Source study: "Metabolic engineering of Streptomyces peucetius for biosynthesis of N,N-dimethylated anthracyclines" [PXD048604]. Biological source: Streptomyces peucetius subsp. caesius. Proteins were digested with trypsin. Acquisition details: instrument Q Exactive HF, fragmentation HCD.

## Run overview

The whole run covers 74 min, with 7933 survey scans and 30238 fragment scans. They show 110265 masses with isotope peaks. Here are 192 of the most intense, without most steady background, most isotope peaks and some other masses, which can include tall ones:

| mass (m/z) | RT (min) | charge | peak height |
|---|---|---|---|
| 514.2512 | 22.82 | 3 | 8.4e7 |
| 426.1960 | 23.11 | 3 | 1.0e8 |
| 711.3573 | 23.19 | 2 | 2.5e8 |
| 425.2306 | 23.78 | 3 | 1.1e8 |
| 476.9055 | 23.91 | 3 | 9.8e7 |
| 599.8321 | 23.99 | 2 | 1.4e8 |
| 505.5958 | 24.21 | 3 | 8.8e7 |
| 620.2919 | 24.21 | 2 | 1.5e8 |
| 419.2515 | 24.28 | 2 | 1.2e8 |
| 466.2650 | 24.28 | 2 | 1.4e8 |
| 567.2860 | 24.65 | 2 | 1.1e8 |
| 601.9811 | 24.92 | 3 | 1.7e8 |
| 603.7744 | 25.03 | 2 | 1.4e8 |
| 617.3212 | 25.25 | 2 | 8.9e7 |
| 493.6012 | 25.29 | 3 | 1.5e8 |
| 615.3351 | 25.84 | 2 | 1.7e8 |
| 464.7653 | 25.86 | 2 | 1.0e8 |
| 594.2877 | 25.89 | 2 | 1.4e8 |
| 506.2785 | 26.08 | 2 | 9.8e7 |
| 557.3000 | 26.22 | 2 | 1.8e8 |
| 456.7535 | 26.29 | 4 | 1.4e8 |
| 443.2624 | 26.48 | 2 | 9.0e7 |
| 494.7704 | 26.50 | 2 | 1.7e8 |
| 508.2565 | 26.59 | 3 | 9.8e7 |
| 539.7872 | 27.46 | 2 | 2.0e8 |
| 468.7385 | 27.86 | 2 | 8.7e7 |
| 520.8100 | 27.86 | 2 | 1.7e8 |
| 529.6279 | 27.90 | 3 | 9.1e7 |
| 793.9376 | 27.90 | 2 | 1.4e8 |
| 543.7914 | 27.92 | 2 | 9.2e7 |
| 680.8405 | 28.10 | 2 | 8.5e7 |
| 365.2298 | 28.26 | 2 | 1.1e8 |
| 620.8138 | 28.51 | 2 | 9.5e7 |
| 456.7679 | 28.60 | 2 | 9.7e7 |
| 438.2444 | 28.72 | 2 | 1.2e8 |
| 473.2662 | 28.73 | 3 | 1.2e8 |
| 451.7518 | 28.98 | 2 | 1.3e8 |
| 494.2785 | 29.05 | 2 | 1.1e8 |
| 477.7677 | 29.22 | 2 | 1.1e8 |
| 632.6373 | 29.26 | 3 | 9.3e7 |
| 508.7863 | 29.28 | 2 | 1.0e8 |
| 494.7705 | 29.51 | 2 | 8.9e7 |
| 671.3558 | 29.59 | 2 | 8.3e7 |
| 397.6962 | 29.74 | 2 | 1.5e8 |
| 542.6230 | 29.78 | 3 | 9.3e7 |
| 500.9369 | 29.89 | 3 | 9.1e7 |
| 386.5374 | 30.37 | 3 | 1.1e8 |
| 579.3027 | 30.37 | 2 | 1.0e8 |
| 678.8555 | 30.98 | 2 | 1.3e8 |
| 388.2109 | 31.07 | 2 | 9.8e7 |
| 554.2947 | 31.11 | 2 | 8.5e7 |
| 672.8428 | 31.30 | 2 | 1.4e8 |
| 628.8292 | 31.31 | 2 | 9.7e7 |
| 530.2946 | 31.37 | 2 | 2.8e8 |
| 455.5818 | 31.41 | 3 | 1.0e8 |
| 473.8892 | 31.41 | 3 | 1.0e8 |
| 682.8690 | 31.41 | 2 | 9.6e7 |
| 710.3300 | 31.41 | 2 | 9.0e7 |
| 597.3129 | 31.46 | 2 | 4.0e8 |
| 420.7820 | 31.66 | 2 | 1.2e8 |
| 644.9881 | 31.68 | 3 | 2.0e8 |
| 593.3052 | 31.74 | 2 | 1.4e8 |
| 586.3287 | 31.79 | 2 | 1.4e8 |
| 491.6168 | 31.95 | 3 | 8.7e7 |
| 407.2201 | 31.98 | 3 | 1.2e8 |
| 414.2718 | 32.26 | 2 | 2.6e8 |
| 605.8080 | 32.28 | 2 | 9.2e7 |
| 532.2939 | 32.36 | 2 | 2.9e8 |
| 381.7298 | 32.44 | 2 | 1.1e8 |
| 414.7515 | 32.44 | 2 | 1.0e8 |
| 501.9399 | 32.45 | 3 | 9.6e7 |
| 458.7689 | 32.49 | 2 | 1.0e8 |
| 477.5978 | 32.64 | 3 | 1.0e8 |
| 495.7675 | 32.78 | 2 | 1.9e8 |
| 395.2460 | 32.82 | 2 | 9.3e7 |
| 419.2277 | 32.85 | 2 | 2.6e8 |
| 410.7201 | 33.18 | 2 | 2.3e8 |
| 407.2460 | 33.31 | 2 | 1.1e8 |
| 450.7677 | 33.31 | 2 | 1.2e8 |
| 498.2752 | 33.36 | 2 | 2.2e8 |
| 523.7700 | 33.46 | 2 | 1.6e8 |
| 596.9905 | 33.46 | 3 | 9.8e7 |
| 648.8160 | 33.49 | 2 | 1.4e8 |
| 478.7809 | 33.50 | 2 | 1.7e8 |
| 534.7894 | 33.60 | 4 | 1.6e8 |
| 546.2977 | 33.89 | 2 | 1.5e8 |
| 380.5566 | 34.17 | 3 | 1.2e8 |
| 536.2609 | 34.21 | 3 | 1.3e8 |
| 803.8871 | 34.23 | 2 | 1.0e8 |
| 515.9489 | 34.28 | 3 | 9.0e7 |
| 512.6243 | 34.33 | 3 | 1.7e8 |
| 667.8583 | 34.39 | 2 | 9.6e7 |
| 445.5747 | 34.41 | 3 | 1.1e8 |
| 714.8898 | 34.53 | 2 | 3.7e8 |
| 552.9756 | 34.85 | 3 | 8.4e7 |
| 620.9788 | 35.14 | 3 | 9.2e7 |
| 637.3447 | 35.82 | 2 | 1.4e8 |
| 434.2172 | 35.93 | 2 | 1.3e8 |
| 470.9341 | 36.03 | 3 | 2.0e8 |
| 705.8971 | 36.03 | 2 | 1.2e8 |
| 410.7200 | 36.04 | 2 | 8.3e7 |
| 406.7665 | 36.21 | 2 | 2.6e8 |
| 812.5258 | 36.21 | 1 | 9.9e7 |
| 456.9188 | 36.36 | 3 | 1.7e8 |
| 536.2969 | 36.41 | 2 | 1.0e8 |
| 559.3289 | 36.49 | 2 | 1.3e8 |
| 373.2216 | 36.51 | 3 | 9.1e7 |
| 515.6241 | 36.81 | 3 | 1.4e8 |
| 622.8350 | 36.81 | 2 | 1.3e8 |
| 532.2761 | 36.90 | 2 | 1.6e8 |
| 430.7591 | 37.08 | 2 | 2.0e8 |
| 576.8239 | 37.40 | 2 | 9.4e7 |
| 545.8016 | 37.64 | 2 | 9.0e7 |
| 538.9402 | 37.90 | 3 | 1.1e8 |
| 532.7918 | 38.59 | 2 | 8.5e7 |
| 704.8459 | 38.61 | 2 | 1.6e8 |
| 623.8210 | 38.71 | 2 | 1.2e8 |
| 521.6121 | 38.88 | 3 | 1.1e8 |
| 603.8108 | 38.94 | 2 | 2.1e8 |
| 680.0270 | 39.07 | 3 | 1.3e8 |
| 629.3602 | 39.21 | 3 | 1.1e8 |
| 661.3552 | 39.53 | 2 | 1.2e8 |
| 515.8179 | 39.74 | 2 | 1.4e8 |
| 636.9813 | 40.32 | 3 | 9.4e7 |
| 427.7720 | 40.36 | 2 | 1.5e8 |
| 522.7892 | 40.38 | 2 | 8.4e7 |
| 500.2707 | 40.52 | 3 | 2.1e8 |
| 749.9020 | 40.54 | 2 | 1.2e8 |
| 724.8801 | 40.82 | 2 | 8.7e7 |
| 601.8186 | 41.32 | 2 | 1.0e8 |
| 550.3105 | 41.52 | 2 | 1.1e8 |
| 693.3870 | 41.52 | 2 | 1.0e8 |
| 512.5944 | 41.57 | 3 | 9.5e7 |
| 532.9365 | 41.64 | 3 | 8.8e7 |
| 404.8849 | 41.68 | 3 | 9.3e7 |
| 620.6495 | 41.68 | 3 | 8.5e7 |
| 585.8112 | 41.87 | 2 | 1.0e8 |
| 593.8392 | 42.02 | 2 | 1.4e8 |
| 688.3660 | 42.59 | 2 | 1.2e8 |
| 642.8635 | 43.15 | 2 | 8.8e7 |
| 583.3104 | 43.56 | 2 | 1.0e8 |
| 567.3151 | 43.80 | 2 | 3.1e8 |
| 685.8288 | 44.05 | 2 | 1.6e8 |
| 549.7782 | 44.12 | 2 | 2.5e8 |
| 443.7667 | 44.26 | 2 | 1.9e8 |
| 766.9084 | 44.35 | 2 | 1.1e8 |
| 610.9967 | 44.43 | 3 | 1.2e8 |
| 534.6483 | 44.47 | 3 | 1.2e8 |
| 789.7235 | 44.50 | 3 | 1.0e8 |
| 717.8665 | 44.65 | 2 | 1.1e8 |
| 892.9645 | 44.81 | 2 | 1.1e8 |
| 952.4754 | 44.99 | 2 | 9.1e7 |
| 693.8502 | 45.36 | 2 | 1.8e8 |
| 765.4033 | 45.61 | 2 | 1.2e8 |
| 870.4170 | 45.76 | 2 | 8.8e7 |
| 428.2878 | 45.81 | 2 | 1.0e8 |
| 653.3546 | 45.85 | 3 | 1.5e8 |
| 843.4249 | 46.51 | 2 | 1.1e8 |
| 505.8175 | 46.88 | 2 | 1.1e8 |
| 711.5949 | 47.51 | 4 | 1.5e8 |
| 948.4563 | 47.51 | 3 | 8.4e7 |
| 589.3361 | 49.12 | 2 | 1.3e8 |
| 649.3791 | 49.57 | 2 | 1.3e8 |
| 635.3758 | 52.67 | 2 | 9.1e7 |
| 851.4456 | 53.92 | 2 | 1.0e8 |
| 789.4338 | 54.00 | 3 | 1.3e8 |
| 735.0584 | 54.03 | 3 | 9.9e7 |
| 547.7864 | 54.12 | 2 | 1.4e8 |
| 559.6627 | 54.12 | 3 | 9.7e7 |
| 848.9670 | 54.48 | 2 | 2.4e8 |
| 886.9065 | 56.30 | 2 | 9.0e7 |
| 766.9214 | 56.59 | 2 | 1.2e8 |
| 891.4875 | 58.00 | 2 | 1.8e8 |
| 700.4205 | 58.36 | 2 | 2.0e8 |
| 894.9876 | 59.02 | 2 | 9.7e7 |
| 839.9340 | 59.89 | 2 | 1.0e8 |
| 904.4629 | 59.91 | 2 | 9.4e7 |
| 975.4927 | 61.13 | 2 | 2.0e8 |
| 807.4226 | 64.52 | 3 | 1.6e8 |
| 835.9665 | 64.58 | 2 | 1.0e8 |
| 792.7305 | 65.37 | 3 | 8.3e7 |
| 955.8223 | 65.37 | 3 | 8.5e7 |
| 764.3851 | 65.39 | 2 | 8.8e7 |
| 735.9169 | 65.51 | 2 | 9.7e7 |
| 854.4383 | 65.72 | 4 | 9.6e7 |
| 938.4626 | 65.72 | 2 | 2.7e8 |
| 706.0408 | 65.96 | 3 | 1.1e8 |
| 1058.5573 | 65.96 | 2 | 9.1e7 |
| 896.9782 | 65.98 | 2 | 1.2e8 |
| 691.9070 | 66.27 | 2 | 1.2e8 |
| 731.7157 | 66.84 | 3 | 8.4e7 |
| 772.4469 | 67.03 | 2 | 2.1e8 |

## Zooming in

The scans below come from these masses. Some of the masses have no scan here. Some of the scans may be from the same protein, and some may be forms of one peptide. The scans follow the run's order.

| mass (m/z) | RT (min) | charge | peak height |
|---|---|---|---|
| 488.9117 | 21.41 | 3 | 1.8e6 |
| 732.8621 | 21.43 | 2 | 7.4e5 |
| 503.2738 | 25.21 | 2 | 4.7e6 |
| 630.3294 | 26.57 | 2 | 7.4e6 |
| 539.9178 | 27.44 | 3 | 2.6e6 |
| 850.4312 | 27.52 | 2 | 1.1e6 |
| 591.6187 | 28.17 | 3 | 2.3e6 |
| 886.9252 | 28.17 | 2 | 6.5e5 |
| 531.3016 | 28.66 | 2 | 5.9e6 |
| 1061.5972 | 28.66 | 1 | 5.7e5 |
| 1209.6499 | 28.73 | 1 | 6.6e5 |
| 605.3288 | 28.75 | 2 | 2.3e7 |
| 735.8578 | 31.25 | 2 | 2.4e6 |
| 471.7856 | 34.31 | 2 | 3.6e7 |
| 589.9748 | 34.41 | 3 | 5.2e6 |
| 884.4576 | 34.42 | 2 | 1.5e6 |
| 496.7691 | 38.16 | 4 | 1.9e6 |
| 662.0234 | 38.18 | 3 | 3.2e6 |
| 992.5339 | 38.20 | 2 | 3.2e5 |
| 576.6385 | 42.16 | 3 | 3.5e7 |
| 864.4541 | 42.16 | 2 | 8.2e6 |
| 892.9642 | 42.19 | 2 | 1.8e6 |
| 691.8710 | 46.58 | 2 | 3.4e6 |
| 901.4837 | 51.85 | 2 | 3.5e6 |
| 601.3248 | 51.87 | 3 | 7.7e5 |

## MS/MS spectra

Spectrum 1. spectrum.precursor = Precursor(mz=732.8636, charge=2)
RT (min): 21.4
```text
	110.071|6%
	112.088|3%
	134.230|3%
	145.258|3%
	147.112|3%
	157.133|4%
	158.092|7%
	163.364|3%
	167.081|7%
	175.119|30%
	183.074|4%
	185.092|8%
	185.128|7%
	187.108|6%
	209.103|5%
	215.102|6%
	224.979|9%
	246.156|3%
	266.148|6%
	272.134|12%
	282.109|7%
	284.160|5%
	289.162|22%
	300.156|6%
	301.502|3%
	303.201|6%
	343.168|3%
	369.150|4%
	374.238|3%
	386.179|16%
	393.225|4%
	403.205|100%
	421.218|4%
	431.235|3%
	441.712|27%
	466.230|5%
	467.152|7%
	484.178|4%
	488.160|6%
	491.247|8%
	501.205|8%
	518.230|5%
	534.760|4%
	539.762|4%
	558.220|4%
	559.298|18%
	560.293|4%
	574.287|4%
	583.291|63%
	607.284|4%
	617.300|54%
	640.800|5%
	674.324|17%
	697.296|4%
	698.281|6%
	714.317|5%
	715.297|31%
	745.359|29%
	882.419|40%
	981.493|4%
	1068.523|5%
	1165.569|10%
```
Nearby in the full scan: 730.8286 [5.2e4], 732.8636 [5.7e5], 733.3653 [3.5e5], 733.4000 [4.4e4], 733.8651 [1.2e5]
Interpretation: LADPSVHADQANAR (99%)
Fragment annotation: 110.071: immonium H, 112.088: immonium R-NH3, 157.133: a2, 158.092: y1-NH3, 167.081: int. PS-H2O, 175.119: y1, 185.092: int. PS, 185.128: b2, 187.108: int. SV, 209.103: int. HA, 246.156: y2, 266.148: int. PSV-H2O, 284.160: int. PSV, 300.156: b3, 343.168: y3-NH3, 421.218: int. PSVH, 431.235: y4, 441.712: y8++, 466.230: b5-H2O, 491.247: y9++, 534.760: y10++, 559.298: y5, 574.287: y11-H2O++, 583.291: y11++, 607.284: int. PSVHAD, 640.800: y12++, 674.324: y6, 745.359: y7, 882.419: y8, 981.493: y9, 1068.523: y10, 1165.569: y11

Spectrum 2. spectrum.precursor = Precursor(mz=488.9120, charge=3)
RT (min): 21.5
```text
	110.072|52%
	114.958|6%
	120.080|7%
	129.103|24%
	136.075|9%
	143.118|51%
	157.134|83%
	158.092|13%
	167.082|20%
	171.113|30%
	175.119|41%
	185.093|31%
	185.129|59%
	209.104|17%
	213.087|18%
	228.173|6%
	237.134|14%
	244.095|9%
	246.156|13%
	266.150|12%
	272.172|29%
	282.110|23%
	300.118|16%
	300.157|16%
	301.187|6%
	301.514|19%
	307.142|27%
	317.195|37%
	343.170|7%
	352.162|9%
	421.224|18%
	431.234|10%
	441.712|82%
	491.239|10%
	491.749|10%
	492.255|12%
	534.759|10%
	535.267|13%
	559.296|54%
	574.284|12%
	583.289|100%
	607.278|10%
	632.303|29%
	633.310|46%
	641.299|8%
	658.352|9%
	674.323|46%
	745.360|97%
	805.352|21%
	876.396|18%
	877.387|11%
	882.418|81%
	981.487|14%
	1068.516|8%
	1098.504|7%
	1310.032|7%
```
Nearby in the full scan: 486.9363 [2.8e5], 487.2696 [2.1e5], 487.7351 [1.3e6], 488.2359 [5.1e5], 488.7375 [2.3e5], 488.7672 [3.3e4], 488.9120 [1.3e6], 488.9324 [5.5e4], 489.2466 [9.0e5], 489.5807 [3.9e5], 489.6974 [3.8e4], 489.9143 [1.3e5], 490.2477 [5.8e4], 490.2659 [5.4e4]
Same neutral mass as scan 1, at another charge and at about the same time. Recurring here: scan 1's y6, y7, y8, y8++, y9, y10, y10++ and y11++.
Interpretation: LADPSVHADQANAR (99%)
Fragment annotation: 110.072: immonium H, 157.134: a2, 158.092: y1-NH3, 167.082: int. PS-H2O, 175.119: y1, 185.093: int. PS, 185.129: b2, 209.104: int. HA, 213.087: int. DP, 237.134: int. VH, 244.095: int. DQ, 246.156: y2, 282.110: int. DPS-H2O, 300.118: int. DPS, 300.157: b3, 343.170: y3-NH3, 431.234: y4, 441.712: y8++, 492.255: int. PSVHA, 534.759: y10++, 559.296: y5, 574.284: y11-H2O++, 583.289: y11++, 674.323: y6, 745.360: y7, 882.418: y8, 981.487: y9, 1068.516: y10

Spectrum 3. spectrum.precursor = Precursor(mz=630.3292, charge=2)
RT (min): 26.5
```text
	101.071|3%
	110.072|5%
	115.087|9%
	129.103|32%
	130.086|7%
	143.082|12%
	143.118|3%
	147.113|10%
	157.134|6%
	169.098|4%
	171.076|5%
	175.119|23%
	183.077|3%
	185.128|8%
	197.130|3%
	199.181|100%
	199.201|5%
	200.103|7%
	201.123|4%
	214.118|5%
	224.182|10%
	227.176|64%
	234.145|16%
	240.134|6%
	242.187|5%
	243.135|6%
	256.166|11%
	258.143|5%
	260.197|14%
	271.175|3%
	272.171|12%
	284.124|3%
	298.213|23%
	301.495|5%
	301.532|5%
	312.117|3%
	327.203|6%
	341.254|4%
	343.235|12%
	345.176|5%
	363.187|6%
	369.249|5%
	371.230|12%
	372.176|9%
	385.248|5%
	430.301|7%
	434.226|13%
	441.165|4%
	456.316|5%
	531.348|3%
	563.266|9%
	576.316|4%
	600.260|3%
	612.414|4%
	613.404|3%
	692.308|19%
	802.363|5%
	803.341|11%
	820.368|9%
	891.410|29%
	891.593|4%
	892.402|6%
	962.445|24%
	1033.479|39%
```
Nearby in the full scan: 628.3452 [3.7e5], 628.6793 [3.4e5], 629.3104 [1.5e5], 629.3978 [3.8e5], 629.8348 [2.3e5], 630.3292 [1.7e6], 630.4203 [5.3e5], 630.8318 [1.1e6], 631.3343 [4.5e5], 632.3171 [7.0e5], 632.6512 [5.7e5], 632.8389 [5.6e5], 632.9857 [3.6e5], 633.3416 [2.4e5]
Interpretation: LLAAAQEEAESK (99%)
Fragment annotation: 101.071: immonium Q, 115.087: int. AA-CO, 129.103: y1-H2O, 130.086: y1-NH3, 143.082: int. AA, 147.113: y1, 157.134: int. LA-CO, 185.128: int. LA, 199.181: a2, 200.103: int. AQ, 214.118: int. AAA, 227.176: b2, 234.145: y2, 256.166: int. LAA, 298.213: b3, 327.203: int. LAAA, 341.254: a4, 345.176: y3-H2O, 363.187: y3, 369.249: b4, 434.226: y4, 563.266: y5, 692.308: y6, 802.363: y7-H2O, 803.341: y7-NH3, 820.368: y7, 891.410: y8, 962.445: y9, 1033.479: y10

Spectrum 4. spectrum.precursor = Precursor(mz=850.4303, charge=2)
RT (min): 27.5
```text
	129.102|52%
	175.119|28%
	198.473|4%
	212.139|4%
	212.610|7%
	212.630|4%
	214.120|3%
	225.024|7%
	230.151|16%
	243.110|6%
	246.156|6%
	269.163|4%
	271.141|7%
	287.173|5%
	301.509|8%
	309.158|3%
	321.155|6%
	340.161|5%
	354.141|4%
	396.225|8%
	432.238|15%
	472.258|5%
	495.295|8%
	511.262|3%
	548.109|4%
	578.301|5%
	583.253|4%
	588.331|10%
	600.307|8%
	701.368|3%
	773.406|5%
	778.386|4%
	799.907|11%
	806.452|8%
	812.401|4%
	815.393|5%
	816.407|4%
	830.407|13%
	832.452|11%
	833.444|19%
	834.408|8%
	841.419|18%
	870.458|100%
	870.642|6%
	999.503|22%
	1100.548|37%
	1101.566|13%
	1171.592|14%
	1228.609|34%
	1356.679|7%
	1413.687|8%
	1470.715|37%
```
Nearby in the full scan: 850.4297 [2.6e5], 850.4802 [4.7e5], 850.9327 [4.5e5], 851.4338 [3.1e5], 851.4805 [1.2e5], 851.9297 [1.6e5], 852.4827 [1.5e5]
Interpretation: TKGGQGATEPGQGVWAR (99%)
Fragment annotation: 175.119: y1, 212.139: b2-H2O, 230.151: b2, 243.110: int. GGQ, 246.156: y2, 269.163: b3-H2O, 287.173: b3, 340.161: int. PGQG, 432.238: y3, 472.258: b5, 511.262: b6-H2O, 588.331: y5, 600.307: b7, 701.368: b8, 773.406: y7, 799.907: y16++, 812.401: b9-H2O, 830.407: b9, 841.419: prec-H2O++, 870.458: y8, 999.503: y9, 1100.548: y10, 1171.592: y11, 1228.609: y12, 1356.679: y13, 1413.687: y14, 1470.715: y15

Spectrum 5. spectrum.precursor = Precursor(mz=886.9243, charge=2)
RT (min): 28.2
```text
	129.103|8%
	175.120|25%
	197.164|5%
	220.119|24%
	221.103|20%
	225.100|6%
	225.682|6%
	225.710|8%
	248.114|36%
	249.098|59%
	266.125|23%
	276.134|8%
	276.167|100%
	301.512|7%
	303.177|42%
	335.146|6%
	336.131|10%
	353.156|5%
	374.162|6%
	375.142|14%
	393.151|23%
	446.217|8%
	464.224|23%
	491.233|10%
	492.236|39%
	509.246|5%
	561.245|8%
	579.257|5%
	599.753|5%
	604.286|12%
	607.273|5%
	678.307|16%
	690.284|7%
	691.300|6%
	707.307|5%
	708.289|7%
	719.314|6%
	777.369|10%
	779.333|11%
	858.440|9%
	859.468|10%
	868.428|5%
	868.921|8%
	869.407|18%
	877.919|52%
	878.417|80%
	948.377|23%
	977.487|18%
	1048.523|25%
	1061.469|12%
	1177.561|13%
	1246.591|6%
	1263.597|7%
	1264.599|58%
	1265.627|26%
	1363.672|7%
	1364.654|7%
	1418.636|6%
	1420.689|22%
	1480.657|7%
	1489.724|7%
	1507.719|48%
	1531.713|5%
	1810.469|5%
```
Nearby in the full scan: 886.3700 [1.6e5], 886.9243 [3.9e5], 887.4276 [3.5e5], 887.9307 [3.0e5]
Interpretation: QHSGVSEAVTVADTDTR (99%)
Fragment annotation: 175.120: y1, 225.100: int. HS, 248.114: b2-H2O, 249.098: b2-NH3, 266.125: b2, 276.167: y2, 335.146: b3-H2O, 336.131: b3-NH3, 353.156: b3, 374.162: y3-NH3, 393.151: b4-NH3, 491.233: b5-H2O, 492.236: y4, 509.246: b5, 579.257: b6-NH3, 607.273: y5, 678.307: y6, 707.307: b7-H2O, 708.289: b7-NH3, 777.369: y7, 779.333: b8-NH3, 877.919: prec-H2O++, 878.417: y8, 977.487: y9, 1048.523: y10, 1177.561: y11, 1246.591: y12-H2O, 1263.597: b13-H2O, 1264.599: y12, 1363.672: y13, 1364.654: b14-H2O, 1420.689: y14, 1480.657: b15-NH3, 1489.724: y15-H2O, 1507.719: y15

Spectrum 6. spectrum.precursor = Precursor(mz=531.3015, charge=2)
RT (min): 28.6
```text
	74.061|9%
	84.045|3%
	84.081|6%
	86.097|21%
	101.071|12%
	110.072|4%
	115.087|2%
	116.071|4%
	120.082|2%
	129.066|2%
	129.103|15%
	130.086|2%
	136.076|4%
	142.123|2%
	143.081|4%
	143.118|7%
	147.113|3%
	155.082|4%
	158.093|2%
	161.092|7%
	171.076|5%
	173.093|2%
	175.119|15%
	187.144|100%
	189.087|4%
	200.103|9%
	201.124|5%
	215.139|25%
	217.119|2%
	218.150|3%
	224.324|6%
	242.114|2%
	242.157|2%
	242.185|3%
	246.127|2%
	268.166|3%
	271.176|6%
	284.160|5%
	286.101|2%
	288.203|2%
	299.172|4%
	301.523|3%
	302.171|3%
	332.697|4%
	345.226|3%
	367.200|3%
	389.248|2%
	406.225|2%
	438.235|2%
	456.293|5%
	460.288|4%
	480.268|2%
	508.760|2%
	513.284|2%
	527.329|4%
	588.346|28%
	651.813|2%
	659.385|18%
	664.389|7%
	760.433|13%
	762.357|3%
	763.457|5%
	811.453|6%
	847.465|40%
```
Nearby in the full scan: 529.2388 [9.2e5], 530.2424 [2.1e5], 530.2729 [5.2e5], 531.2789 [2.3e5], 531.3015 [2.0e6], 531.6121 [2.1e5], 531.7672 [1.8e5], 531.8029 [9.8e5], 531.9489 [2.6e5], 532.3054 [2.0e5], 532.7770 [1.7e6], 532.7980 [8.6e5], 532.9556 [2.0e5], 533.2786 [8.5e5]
Interpretation: TLSTAGAATLR (99%)
Fragment annotation: 74.061: a1, 86.097: immonium L/I, 101.071: int. AG-CO, 115.087: int. AA-CO, 129.066: int. AG, 143.081: int. AA, 155.082: int. TA-H2O, 158.093: y1-NH3, 161.092: int. ST-CO, 171.076: int. ST-H2O, 173.093: int. TA, 175.119: y1, 187.144: a2, 189.087: int. ST, 200.103: int. AGA, 201.124: int. LS, 215.139: b2, 271.176: y2-NH3, 284.160: b3-H2O, 288.203: y2, 302.171: b3, 389.248: y3, 460.288: y4, 588.346: y6, 659.385: y7, 760.433: y8, 847.465: y9

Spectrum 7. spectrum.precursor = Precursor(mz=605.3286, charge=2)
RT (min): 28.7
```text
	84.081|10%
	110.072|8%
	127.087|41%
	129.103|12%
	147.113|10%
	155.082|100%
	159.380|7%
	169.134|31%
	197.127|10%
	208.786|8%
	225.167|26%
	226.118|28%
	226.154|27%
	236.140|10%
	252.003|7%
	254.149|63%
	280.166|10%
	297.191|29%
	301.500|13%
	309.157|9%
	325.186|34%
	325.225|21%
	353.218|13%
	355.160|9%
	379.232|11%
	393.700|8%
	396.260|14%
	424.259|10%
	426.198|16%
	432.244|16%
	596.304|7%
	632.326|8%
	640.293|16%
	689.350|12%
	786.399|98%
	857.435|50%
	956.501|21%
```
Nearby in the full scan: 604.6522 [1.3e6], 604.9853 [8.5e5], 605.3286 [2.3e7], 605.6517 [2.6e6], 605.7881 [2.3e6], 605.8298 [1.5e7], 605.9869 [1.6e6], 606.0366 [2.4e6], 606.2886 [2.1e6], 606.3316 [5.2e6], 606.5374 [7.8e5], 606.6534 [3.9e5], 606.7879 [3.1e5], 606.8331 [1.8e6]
Interpretation: GPVVAPGAEAVDK (99%)
Fragment annotation: 84.081: immonium K-NH3, 127.087: a2, 129.103: y1-H2O, 147.113: y1, 155.082: b2, 169.134: int. PV-CO, 197.127: int. PV, 226.118: int. APG, 226.154: a3, 236.140: b3-H2O, 254.149: b3, 325.186: int. VAPG, 325.225: a4, 353.218: b4, 355.160: int. PGAE, 393.700: y8++, 396.260: a5, 424.259: b5, 426.198: int. PGAEA, 432.244: y4, 632.326: y6, 689.350: y7, 786.399: y8, 857.435: y9, 956.501: y10

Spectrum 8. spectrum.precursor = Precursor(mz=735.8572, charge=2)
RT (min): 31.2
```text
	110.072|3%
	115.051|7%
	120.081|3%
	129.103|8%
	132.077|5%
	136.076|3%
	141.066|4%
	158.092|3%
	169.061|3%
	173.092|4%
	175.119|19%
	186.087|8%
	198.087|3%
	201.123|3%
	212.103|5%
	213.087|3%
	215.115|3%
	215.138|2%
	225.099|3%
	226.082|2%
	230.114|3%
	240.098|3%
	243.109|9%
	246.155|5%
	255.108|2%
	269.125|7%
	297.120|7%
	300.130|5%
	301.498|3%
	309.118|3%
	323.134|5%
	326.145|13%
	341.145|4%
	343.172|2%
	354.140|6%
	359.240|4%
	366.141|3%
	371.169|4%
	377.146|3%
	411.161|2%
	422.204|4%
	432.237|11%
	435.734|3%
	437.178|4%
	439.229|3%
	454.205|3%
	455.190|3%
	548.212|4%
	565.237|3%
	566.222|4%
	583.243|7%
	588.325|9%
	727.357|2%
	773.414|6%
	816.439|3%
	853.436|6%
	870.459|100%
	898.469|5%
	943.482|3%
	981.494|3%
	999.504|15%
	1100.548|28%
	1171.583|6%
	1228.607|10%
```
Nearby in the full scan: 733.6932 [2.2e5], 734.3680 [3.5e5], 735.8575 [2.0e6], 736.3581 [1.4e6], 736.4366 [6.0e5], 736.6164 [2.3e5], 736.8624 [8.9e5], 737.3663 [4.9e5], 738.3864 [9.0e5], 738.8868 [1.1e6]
Compared with scan 4, the neutral mass is about 229.15 Da lighter. The peaks in common include that scan's y3, y5, y7, y8, y9, y10, y11 and y12. Shifted by that mass: that scan's b5 to 243.109 (b3 here), b7 to 371.169 (b5 here).
Interpretation: GGQGATEPGQGVWAR (99%)
Fragment annotation: 115.051: b2, 158.092: y1-NH3, 173.092: int. AT, 175.119: y1, 186.087: int. GQ, 212.103: int. GAT-H2O, 215.115: a3, 225.099: b3-H2O, 226.082: b3-NH3, 230.114: int. GAT, 243.109: b3, 246.155: y2, 300.130: b4, 343.172: a5, 354.140: b5-NH3, 371.169: b5, 432.237: y3, 435.734: y8++, 439.229: int. PGQGV, 454.205: b6-H2O, 455.190: b6-NH3, 583.243: b7-H2O, 588.325: y5, 773.414: y7, 853.436: y8-NH3, 870.459: y8, 981.494: y9-H2O, 999.504: y9, 1100.548: y10, 1171.583: y11, 1228.607: y12

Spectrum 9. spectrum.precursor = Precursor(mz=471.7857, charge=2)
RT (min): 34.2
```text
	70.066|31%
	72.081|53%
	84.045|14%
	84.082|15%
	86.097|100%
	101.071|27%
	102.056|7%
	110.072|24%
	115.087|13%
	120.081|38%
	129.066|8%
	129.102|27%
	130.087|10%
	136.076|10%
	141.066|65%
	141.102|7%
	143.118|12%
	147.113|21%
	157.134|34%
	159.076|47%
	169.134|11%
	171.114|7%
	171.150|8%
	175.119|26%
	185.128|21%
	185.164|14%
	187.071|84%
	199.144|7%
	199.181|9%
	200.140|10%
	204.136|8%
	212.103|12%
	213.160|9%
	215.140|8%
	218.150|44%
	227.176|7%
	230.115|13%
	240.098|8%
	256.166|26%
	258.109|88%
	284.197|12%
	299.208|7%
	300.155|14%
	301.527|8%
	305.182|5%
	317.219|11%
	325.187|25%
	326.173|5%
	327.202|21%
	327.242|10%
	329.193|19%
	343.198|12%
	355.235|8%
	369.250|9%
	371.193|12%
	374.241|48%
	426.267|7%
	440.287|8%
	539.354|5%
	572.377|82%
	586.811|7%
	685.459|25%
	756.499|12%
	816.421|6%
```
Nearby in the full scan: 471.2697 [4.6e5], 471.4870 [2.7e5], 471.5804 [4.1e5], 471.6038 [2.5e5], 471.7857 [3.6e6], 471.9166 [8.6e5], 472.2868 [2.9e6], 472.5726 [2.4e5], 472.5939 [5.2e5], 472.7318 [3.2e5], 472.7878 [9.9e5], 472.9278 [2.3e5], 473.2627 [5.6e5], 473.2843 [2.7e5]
Interpretation: ADALVVGVAK (70%); else ADAIVVGVAK (25%)
Fragment annotation (first sequence): 72.081: immonium V, 84.082: immonium K-NH3, 86.097: immonium L/I, 129.102: y1-H2O, 130.087: y1-NH3, 143.118: int. VA-CO, 147.113: y1, 157.134: int. AL-CO, 159.076: a2, 171.114: int. VA, 171.150: int. VV-CO, 185.128: int. AL, 185.164: int. LV-CO, 187.071: b2, 199.144: int. VV, 200.140: y2-H2O, 213.160: int. LV, 218.150: y2, 230.115: a3, 240.098: b3-H2O, 256.166: int. VVG, 258.109: b3, 284.197: int. ALV, 299.208: y3-H2O, 300.155: int. DAL, 317.219: y3, 327.202: int. VGVA, 343.198: a4, 355.235: int. VVGV, 369.250: int. LVVG, 371.193: b4, 374.241: y4, 572.377: y6, 685.459: y7, 756.499: y8

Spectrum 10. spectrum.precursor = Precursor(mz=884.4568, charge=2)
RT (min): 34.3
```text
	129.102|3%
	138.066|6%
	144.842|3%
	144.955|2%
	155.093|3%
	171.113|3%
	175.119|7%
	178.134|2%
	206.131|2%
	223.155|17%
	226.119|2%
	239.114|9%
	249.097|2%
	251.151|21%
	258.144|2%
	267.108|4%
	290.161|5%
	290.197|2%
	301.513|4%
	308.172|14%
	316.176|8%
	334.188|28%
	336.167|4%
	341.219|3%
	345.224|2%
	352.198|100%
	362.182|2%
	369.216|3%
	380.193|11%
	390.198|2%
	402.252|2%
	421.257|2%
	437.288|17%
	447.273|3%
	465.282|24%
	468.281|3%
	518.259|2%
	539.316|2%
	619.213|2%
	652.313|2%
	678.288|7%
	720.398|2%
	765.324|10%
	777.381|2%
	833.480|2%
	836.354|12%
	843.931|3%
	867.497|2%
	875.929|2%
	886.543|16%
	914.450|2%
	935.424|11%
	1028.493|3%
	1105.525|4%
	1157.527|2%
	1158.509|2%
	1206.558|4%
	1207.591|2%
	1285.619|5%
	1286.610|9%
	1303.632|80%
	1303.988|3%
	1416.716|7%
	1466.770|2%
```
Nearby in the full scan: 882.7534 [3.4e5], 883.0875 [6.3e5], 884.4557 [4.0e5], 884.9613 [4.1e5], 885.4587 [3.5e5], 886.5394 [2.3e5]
Interpretation: ITHLPTGIVASC(+57.02)QNEK (99%)
Fragment annotation: 129.102: y1-H2O, 171.113: int. GI, 223.155: int. HL-CO, 239.114: int. TH, 251.151: int. HL, 258.144: y2-H2O, 334.188: b3-H2O, 341.219: int. GIVA, 352.198: b3, 390.198: y3, 437.288: a4, 447.273: b4-H2O, 465.282: b4, 468.281: int. PTGIV, 518.259: y4, 539.316: int. PTGIVA, 652.313: y12++, 678.288: y5, 720.398: b7, 765.324: y6, 777.381: y14++, 833.480: b8, 836.354: y7, 875.929: prec-NH3++, 935.424: y8, 1105.525: y10, 1206.558: y11, 1285.619: y12-H2O, 1286.610: y12-NH3, 1303.632: y12, 1416.716: y13

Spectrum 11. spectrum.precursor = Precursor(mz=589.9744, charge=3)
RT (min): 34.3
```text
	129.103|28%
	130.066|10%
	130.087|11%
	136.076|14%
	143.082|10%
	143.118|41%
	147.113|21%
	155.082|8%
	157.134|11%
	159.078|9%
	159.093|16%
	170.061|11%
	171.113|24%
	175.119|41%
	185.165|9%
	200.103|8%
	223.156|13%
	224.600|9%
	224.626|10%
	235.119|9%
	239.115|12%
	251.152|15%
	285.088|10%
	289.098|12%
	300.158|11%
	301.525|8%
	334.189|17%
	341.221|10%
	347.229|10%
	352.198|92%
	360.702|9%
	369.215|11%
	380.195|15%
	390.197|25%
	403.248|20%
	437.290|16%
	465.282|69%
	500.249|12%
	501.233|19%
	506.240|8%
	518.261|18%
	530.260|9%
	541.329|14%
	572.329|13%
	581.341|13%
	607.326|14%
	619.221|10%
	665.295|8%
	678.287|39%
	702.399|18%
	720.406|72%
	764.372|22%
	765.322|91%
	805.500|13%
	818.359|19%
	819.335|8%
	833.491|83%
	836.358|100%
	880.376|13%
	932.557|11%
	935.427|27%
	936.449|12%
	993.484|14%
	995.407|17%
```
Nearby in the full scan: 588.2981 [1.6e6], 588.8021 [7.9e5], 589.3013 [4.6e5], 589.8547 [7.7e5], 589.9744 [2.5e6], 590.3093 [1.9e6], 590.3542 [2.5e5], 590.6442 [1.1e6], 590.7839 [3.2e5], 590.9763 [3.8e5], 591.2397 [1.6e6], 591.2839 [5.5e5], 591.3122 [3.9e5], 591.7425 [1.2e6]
Same neutral mass as scan 10, at another charge and at about the same time. The peaks in common include that scan's b7, b8, y3, y4, y5, y6, y7 and y8.
Interpretation: ITHLPTGIVASC(+57.02)QNEK (99%)
Fragment annotation: 129.103: y1-H2O, 130.066: y2-NH3++, 130.087: y1-NH3, 143.118: int. GI-CO, 147.113: y1, 159.078: int. TG, 171.113: int. GI, 223.156: int. HL-CO, 239.115: int. TH, 251.152: int. HL, 289.098: int. C(+57.02)Q, 334.189: b3-H2O, 341.221: int. GIVA, 352.198: b3, 360.702: b7++, 369.215: int. LPTG, 390.197: y3, 437.290: a4, 465.282: b4, 500.249: y4-H2O, 501.233: y4-NH3, 518.261: y4, 678.287: y5, 702.399: b7-H2O, 720.406: b7, 765.322: y6, 819.335: y7-NH3, 833.491: b8, 836.358: y7, 932.557: b9, 935.427: y8

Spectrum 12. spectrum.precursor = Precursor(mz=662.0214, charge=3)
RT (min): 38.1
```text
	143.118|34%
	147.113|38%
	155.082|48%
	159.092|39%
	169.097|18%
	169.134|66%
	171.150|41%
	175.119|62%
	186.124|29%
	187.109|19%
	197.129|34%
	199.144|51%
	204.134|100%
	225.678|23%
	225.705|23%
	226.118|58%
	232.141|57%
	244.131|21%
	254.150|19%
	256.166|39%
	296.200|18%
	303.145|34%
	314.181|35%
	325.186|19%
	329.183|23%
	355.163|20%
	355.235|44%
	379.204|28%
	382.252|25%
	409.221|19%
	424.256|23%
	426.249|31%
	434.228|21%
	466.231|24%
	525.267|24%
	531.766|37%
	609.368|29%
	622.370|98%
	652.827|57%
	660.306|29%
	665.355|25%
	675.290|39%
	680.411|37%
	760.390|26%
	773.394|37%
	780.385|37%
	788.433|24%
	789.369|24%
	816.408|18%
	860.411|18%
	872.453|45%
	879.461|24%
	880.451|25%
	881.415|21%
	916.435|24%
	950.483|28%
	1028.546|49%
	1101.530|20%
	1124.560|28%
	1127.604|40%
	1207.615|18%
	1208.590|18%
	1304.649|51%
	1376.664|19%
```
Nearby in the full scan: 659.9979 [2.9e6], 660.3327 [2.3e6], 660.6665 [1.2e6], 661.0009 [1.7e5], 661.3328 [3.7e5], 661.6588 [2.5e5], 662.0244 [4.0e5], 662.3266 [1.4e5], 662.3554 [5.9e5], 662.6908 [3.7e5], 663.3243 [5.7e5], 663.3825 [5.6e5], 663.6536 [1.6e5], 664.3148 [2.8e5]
Interpretation: GAKGPVVAPGAEAVDKAFDGK (99%)
Fragment annotation: 147.113: y1, 186.124: y2-H2O, 187.109: y2-NH3, 204.134: y2, 226.118: int. APG, 254.150: int. GPV, 314.181: b4, 325.186: int. VAPG, 355.163: int. PGAE, 466.231: y4, 525.267: int. PGAEAV, 531.766: y10-NH3++, 609.368: b7, 652.827: y13++, 665.355: y6, 680.411: b8, 780.385: y7, 879.461: y8, 950.483: y9, 1207.615: y12, 1304.649: y13

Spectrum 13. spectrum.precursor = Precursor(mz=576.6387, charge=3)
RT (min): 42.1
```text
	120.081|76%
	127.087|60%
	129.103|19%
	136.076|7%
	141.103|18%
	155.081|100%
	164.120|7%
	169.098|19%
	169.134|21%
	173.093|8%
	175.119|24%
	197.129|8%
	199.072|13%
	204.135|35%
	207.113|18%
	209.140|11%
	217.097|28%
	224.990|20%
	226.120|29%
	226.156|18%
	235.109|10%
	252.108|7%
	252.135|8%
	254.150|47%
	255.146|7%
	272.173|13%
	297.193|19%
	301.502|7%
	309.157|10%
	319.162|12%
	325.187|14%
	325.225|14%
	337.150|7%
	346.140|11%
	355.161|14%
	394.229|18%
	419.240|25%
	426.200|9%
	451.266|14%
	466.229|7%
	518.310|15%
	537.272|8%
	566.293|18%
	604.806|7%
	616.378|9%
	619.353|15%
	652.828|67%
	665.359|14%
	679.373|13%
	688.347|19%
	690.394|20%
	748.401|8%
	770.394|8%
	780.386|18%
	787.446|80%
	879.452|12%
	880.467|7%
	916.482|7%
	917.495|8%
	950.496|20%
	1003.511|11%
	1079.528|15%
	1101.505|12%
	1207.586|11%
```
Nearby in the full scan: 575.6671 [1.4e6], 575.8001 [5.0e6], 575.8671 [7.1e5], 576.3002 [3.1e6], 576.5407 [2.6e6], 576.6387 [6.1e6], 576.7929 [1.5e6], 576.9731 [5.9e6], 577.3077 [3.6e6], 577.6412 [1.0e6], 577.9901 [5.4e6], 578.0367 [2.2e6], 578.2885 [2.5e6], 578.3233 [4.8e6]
Compared with scan 12, the neutral mass is about 256.15 Da lighter. Shared peaks include that scan's y2, y4, y6, y7, y8, y9 and y13++.
Interpretation: GPVVAPGAEAVDKAFDGK (99%)
Fragment annotation: 120.081: immonium F, 127.087: a2, 129.103: y1-H2O, 141.103: int. AP-CO, 155.081: b2, 169.098: int. AP, 169.134: int. PV-CO, 197.129: int. PV, 204.135: y2, 226.120: int. APG, 226.156: a3, 254.150: b3, 319.162: y3, 325.187: int. VAPG, 355.161: int. PGAE, 426.200: int. PGAEA, 466.229: y4, 537.272: y5, 652.828: y13++, 665.359: y6, 688.347: y14++, 780.386: y7, 879.452: y8, 950.496: y9, 1079.528: y10, 1207.586: y12

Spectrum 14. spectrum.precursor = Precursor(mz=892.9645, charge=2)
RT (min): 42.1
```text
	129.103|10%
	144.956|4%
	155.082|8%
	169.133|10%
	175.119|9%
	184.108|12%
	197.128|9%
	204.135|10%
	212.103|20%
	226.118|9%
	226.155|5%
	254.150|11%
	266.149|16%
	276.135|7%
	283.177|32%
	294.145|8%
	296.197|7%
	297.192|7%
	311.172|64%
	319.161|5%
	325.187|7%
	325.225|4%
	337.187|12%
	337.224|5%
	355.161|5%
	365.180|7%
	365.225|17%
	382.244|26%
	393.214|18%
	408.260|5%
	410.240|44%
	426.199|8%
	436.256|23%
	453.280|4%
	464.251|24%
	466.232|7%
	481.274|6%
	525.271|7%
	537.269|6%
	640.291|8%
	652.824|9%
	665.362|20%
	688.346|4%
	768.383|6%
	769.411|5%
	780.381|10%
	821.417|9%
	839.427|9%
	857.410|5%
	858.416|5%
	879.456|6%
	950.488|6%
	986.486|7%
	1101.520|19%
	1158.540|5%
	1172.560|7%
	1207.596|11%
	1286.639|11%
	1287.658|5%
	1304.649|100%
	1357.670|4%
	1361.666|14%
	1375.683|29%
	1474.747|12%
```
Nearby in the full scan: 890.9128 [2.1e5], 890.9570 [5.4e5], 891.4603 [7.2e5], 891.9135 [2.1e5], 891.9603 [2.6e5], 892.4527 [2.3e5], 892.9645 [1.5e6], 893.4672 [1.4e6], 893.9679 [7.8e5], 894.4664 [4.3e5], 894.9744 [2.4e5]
Compared with scan 13, this peptide measures about 57.02 Da heavier. The peaks in common include scan 13's y5, y6, y7, y8, y9, y12, y13++ and y14++. Moved by the same mass: scan 13's b2 to 212.103, b3 to 311.172.
Interpretation: (+57.02)-GPVVAPGAEAVDKAFDGK (70%); else another sequence or form (30%)
Fragment annotation: 129.103: y1-H2O, 155.082: int. PG, 169.133: int. PV-CO, 184.108: a2, 197.128: int. PV, 204.135: y2, 212.103: b2, 226.118: int. APG, 283.177: a3, 296.197: int. PVV, 311.172: b3, 319.161: y3, 325.187: int. VAPG, 355.161: int. PGAE, 382.244: a4, 410.240: b4, 426.199: int. PGAEA, 453.280: a5, 466.232: y4, 481.274: b5, 537.269: y5, 652.824: y13++, 665.362: y6, 688.346: y14++, 780.381: y7, 879.456: y8, 950.488: y9, 1207.596: y12, 1286.639: y13-H2O, 1304.649: y13, 1357.670: y14-H2O, 1375.683: y14, 1474.747: y15

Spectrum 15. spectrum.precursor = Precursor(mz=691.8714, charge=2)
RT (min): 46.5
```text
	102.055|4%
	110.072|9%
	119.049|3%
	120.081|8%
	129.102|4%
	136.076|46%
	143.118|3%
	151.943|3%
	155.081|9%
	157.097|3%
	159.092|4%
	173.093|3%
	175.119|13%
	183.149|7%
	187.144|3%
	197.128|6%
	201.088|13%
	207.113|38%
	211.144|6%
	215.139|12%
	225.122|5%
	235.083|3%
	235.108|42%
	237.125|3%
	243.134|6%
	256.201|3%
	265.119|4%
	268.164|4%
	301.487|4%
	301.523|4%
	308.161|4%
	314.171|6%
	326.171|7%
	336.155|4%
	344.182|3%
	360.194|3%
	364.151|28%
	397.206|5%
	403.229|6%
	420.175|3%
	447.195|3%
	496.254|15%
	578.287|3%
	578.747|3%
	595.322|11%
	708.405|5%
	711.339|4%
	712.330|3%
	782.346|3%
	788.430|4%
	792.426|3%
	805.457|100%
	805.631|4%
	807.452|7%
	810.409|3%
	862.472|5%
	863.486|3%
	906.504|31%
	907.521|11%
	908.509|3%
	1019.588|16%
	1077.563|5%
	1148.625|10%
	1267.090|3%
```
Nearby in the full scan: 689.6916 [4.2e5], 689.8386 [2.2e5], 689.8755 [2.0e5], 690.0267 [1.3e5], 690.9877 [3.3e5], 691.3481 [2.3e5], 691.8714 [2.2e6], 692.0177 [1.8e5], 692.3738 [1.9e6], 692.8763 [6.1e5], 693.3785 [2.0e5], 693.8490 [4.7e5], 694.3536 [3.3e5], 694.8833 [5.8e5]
Interpretation: YAELTPIVGTYR (99%)
Fragment annotation: 102.055: immonium E, 129.102: int. VG-CO, 136.076: immonium Y, 157.097: int. VG, 173.093: int. AE-CO, 175.119: y1, 183.149: int. PI-CO, 187.144: int. LT-CO, 197.128: int. LT-H2O, 201.088: int. AE, 207.113: a2, 211.144: int. PI, 215.139: int. LT, 225.122: int. EL-H2O, 235.108: b2, 237.125: int. TY-CO, 243.134: int. EL, 265.119: int. TY, 314.171: int. AEL, 326.171: int. ELT-H2O, 336.155: a3, 344.182: int. ELT, 364.151: b3, 403.229: y7++, 496.254: y4, 578.287: b5, 595.322: y5, 708.405: y6, 805.457: y7, 906.504: y8, 1019.588: y9, 1148.625: y10

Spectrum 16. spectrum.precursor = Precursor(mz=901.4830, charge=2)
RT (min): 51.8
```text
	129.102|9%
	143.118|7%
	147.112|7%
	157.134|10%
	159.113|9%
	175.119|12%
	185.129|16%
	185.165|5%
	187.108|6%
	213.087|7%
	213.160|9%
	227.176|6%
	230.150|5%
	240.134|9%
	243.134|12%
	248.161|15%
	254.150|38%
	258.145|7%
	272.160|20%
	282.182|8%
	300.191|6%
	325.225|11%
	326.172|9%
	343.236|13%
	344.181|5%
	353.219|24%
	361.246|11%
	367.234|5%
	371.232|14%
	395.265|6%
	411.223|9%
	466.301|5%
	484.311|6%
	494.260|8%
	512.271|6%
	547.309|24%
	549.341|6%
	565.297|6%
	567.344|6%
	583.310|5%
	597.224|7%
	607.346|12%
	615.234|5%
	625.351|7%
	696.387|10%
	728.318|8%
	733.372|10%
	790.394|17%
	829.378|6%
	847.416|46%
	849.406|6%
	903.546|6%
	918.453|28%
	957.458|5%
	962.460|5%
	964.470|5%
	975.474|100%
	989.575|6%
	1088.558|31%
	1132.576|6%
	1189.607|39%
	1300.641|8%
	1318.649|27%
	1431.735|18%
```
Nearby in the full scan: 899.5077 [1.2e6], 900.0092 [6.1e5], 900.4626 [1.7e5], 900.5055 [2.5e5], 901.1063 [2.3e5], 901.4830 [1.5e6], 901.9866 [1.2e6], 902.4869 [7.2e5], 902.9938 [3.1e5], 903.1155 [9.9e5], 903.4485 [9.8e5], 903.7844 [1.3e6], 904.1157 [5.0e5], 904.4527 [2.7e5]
Interpretation: LASVLETLGAGGGEGEITK (99%)
Fragment annotation: 129.102: y1-H2O, 147.112: y1, 157.134: a2, 159.113: int. SV-CO, 185.129: b2, 185.165: int. VL-CO, 187.108: int. SV, 213.160: int. VL, 230.150: y2-H2O, 240.134: int. ASV-H2O, 243.134: int. LE, 248.161: y2, 254.150: b3-H2O, 258.145: int. ASV, 272.160: b3, 282.182: int. SVL-H2O, 300.191: int. SVL, 326.172: int. LET-H2O, 343.236: y3-H2O, 344.181: int. LET, 353.219: b4-H2O, 361.246: y3, 371.232: b4, 466.301: b5-H2O, 484.311: b5, 547.309: y5, 696.387: b7-H2O, 733.372: y7, 790.394: y8, 847.416: y9, 918.453: y10, 957.458: y11-H2O, 975.474: y11, 1088.558: y12, 1189.607: y13, 1300.641: y14-H2O, 1318.649: y14, 1431.735: y15

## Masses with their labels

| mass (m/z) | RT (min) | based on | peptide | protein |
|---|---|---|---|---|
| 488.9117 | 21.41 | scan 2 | LADPSVHADQANAR | prfA |
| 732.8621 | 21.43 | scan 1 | LADPSVHADQANAR | prfA |
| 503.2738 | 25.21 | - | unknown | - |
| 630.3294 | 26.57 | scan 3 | LLAAAQEEAESK | prfA |
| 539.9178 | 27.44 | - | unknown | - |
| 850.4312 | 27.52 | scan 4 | TKGGQGATEPGQGVWAR | prfA |
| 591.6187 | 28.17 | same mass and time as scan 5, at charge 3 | QHSGVSEAVTVADTDTR | - |
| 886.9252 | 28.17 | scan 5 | QHSGVSEAVTVADTDTR | - |
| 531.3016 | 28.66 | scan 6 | TLSTAGAATLR | pepA |
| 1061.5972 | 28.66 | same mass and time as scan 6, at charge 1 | TLSTAGAATLR | pepA |
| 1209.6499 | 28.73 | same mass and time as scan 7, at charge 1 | GPVVAPGAEAVDK | pepA |
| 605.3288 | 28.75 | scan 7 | GPVVAPGAEAVDK | pepA |
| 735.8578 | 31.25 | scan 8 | GGQGATEPGQGVWAR | prfA |
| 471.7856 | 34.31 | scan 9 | ADALVVGVAK (I or L uncertain) | pepA |
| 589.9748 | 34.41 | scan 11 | ITHLPTGIVASC(+57.02)QNEK | prfA |
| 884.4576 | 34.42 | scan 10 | ITHLPTGIVASC(+57.02)QNEK | prfA |
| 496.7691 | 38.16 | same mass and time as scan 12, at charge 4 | GAKGPVVAPGAEAVDKAFDGK | pepA |
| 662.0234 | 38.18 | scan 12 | GAKGPVVAPGAEAVDKAFDGK | pepA |
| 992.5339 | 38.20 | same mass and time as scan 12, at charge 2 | GAKGPVVAPGAEAVDKAFDGK | pepA |
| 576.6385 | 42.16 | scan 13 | GPVVAPGAEAVDKAFDGK | pepA |
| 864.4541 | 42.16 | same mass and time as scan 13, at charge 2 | GPVVAPGAEAVDKAFDGK | pepA |
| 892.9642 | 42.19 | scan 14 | (+57.02)-GPVVAPGAEAVDKAFDGK (uncertain) | pepA, if the peptide is right |
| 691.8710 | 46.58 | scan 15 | YAELTPIVGTYR | prfA |
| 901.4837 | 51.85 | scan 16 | LASVLETLGAGGGEGEITK | pepA |
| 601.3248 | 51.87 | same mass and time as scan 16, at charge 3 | LASVLETLGAGGGEGEITK | pepA |

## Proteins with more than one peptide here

- Scans 1, 2, 3, 4, 8, 10, 11 and 15: 6 peptides of Peptide chain release factor 1 (prfA, A0ABY6ICG0). These scans cover residues 19-32, 38-49, 161-177, 248-263 and 280-291 of its 359 residues.
- Scans 6, 7, 9, 12, 13 and 16: 6 peptides of Probable cytosol aminopeptidase (pepA, A0ABY6I793). These scans cover residues 5-65 of its 503 residues. Scan 14 may belong here too.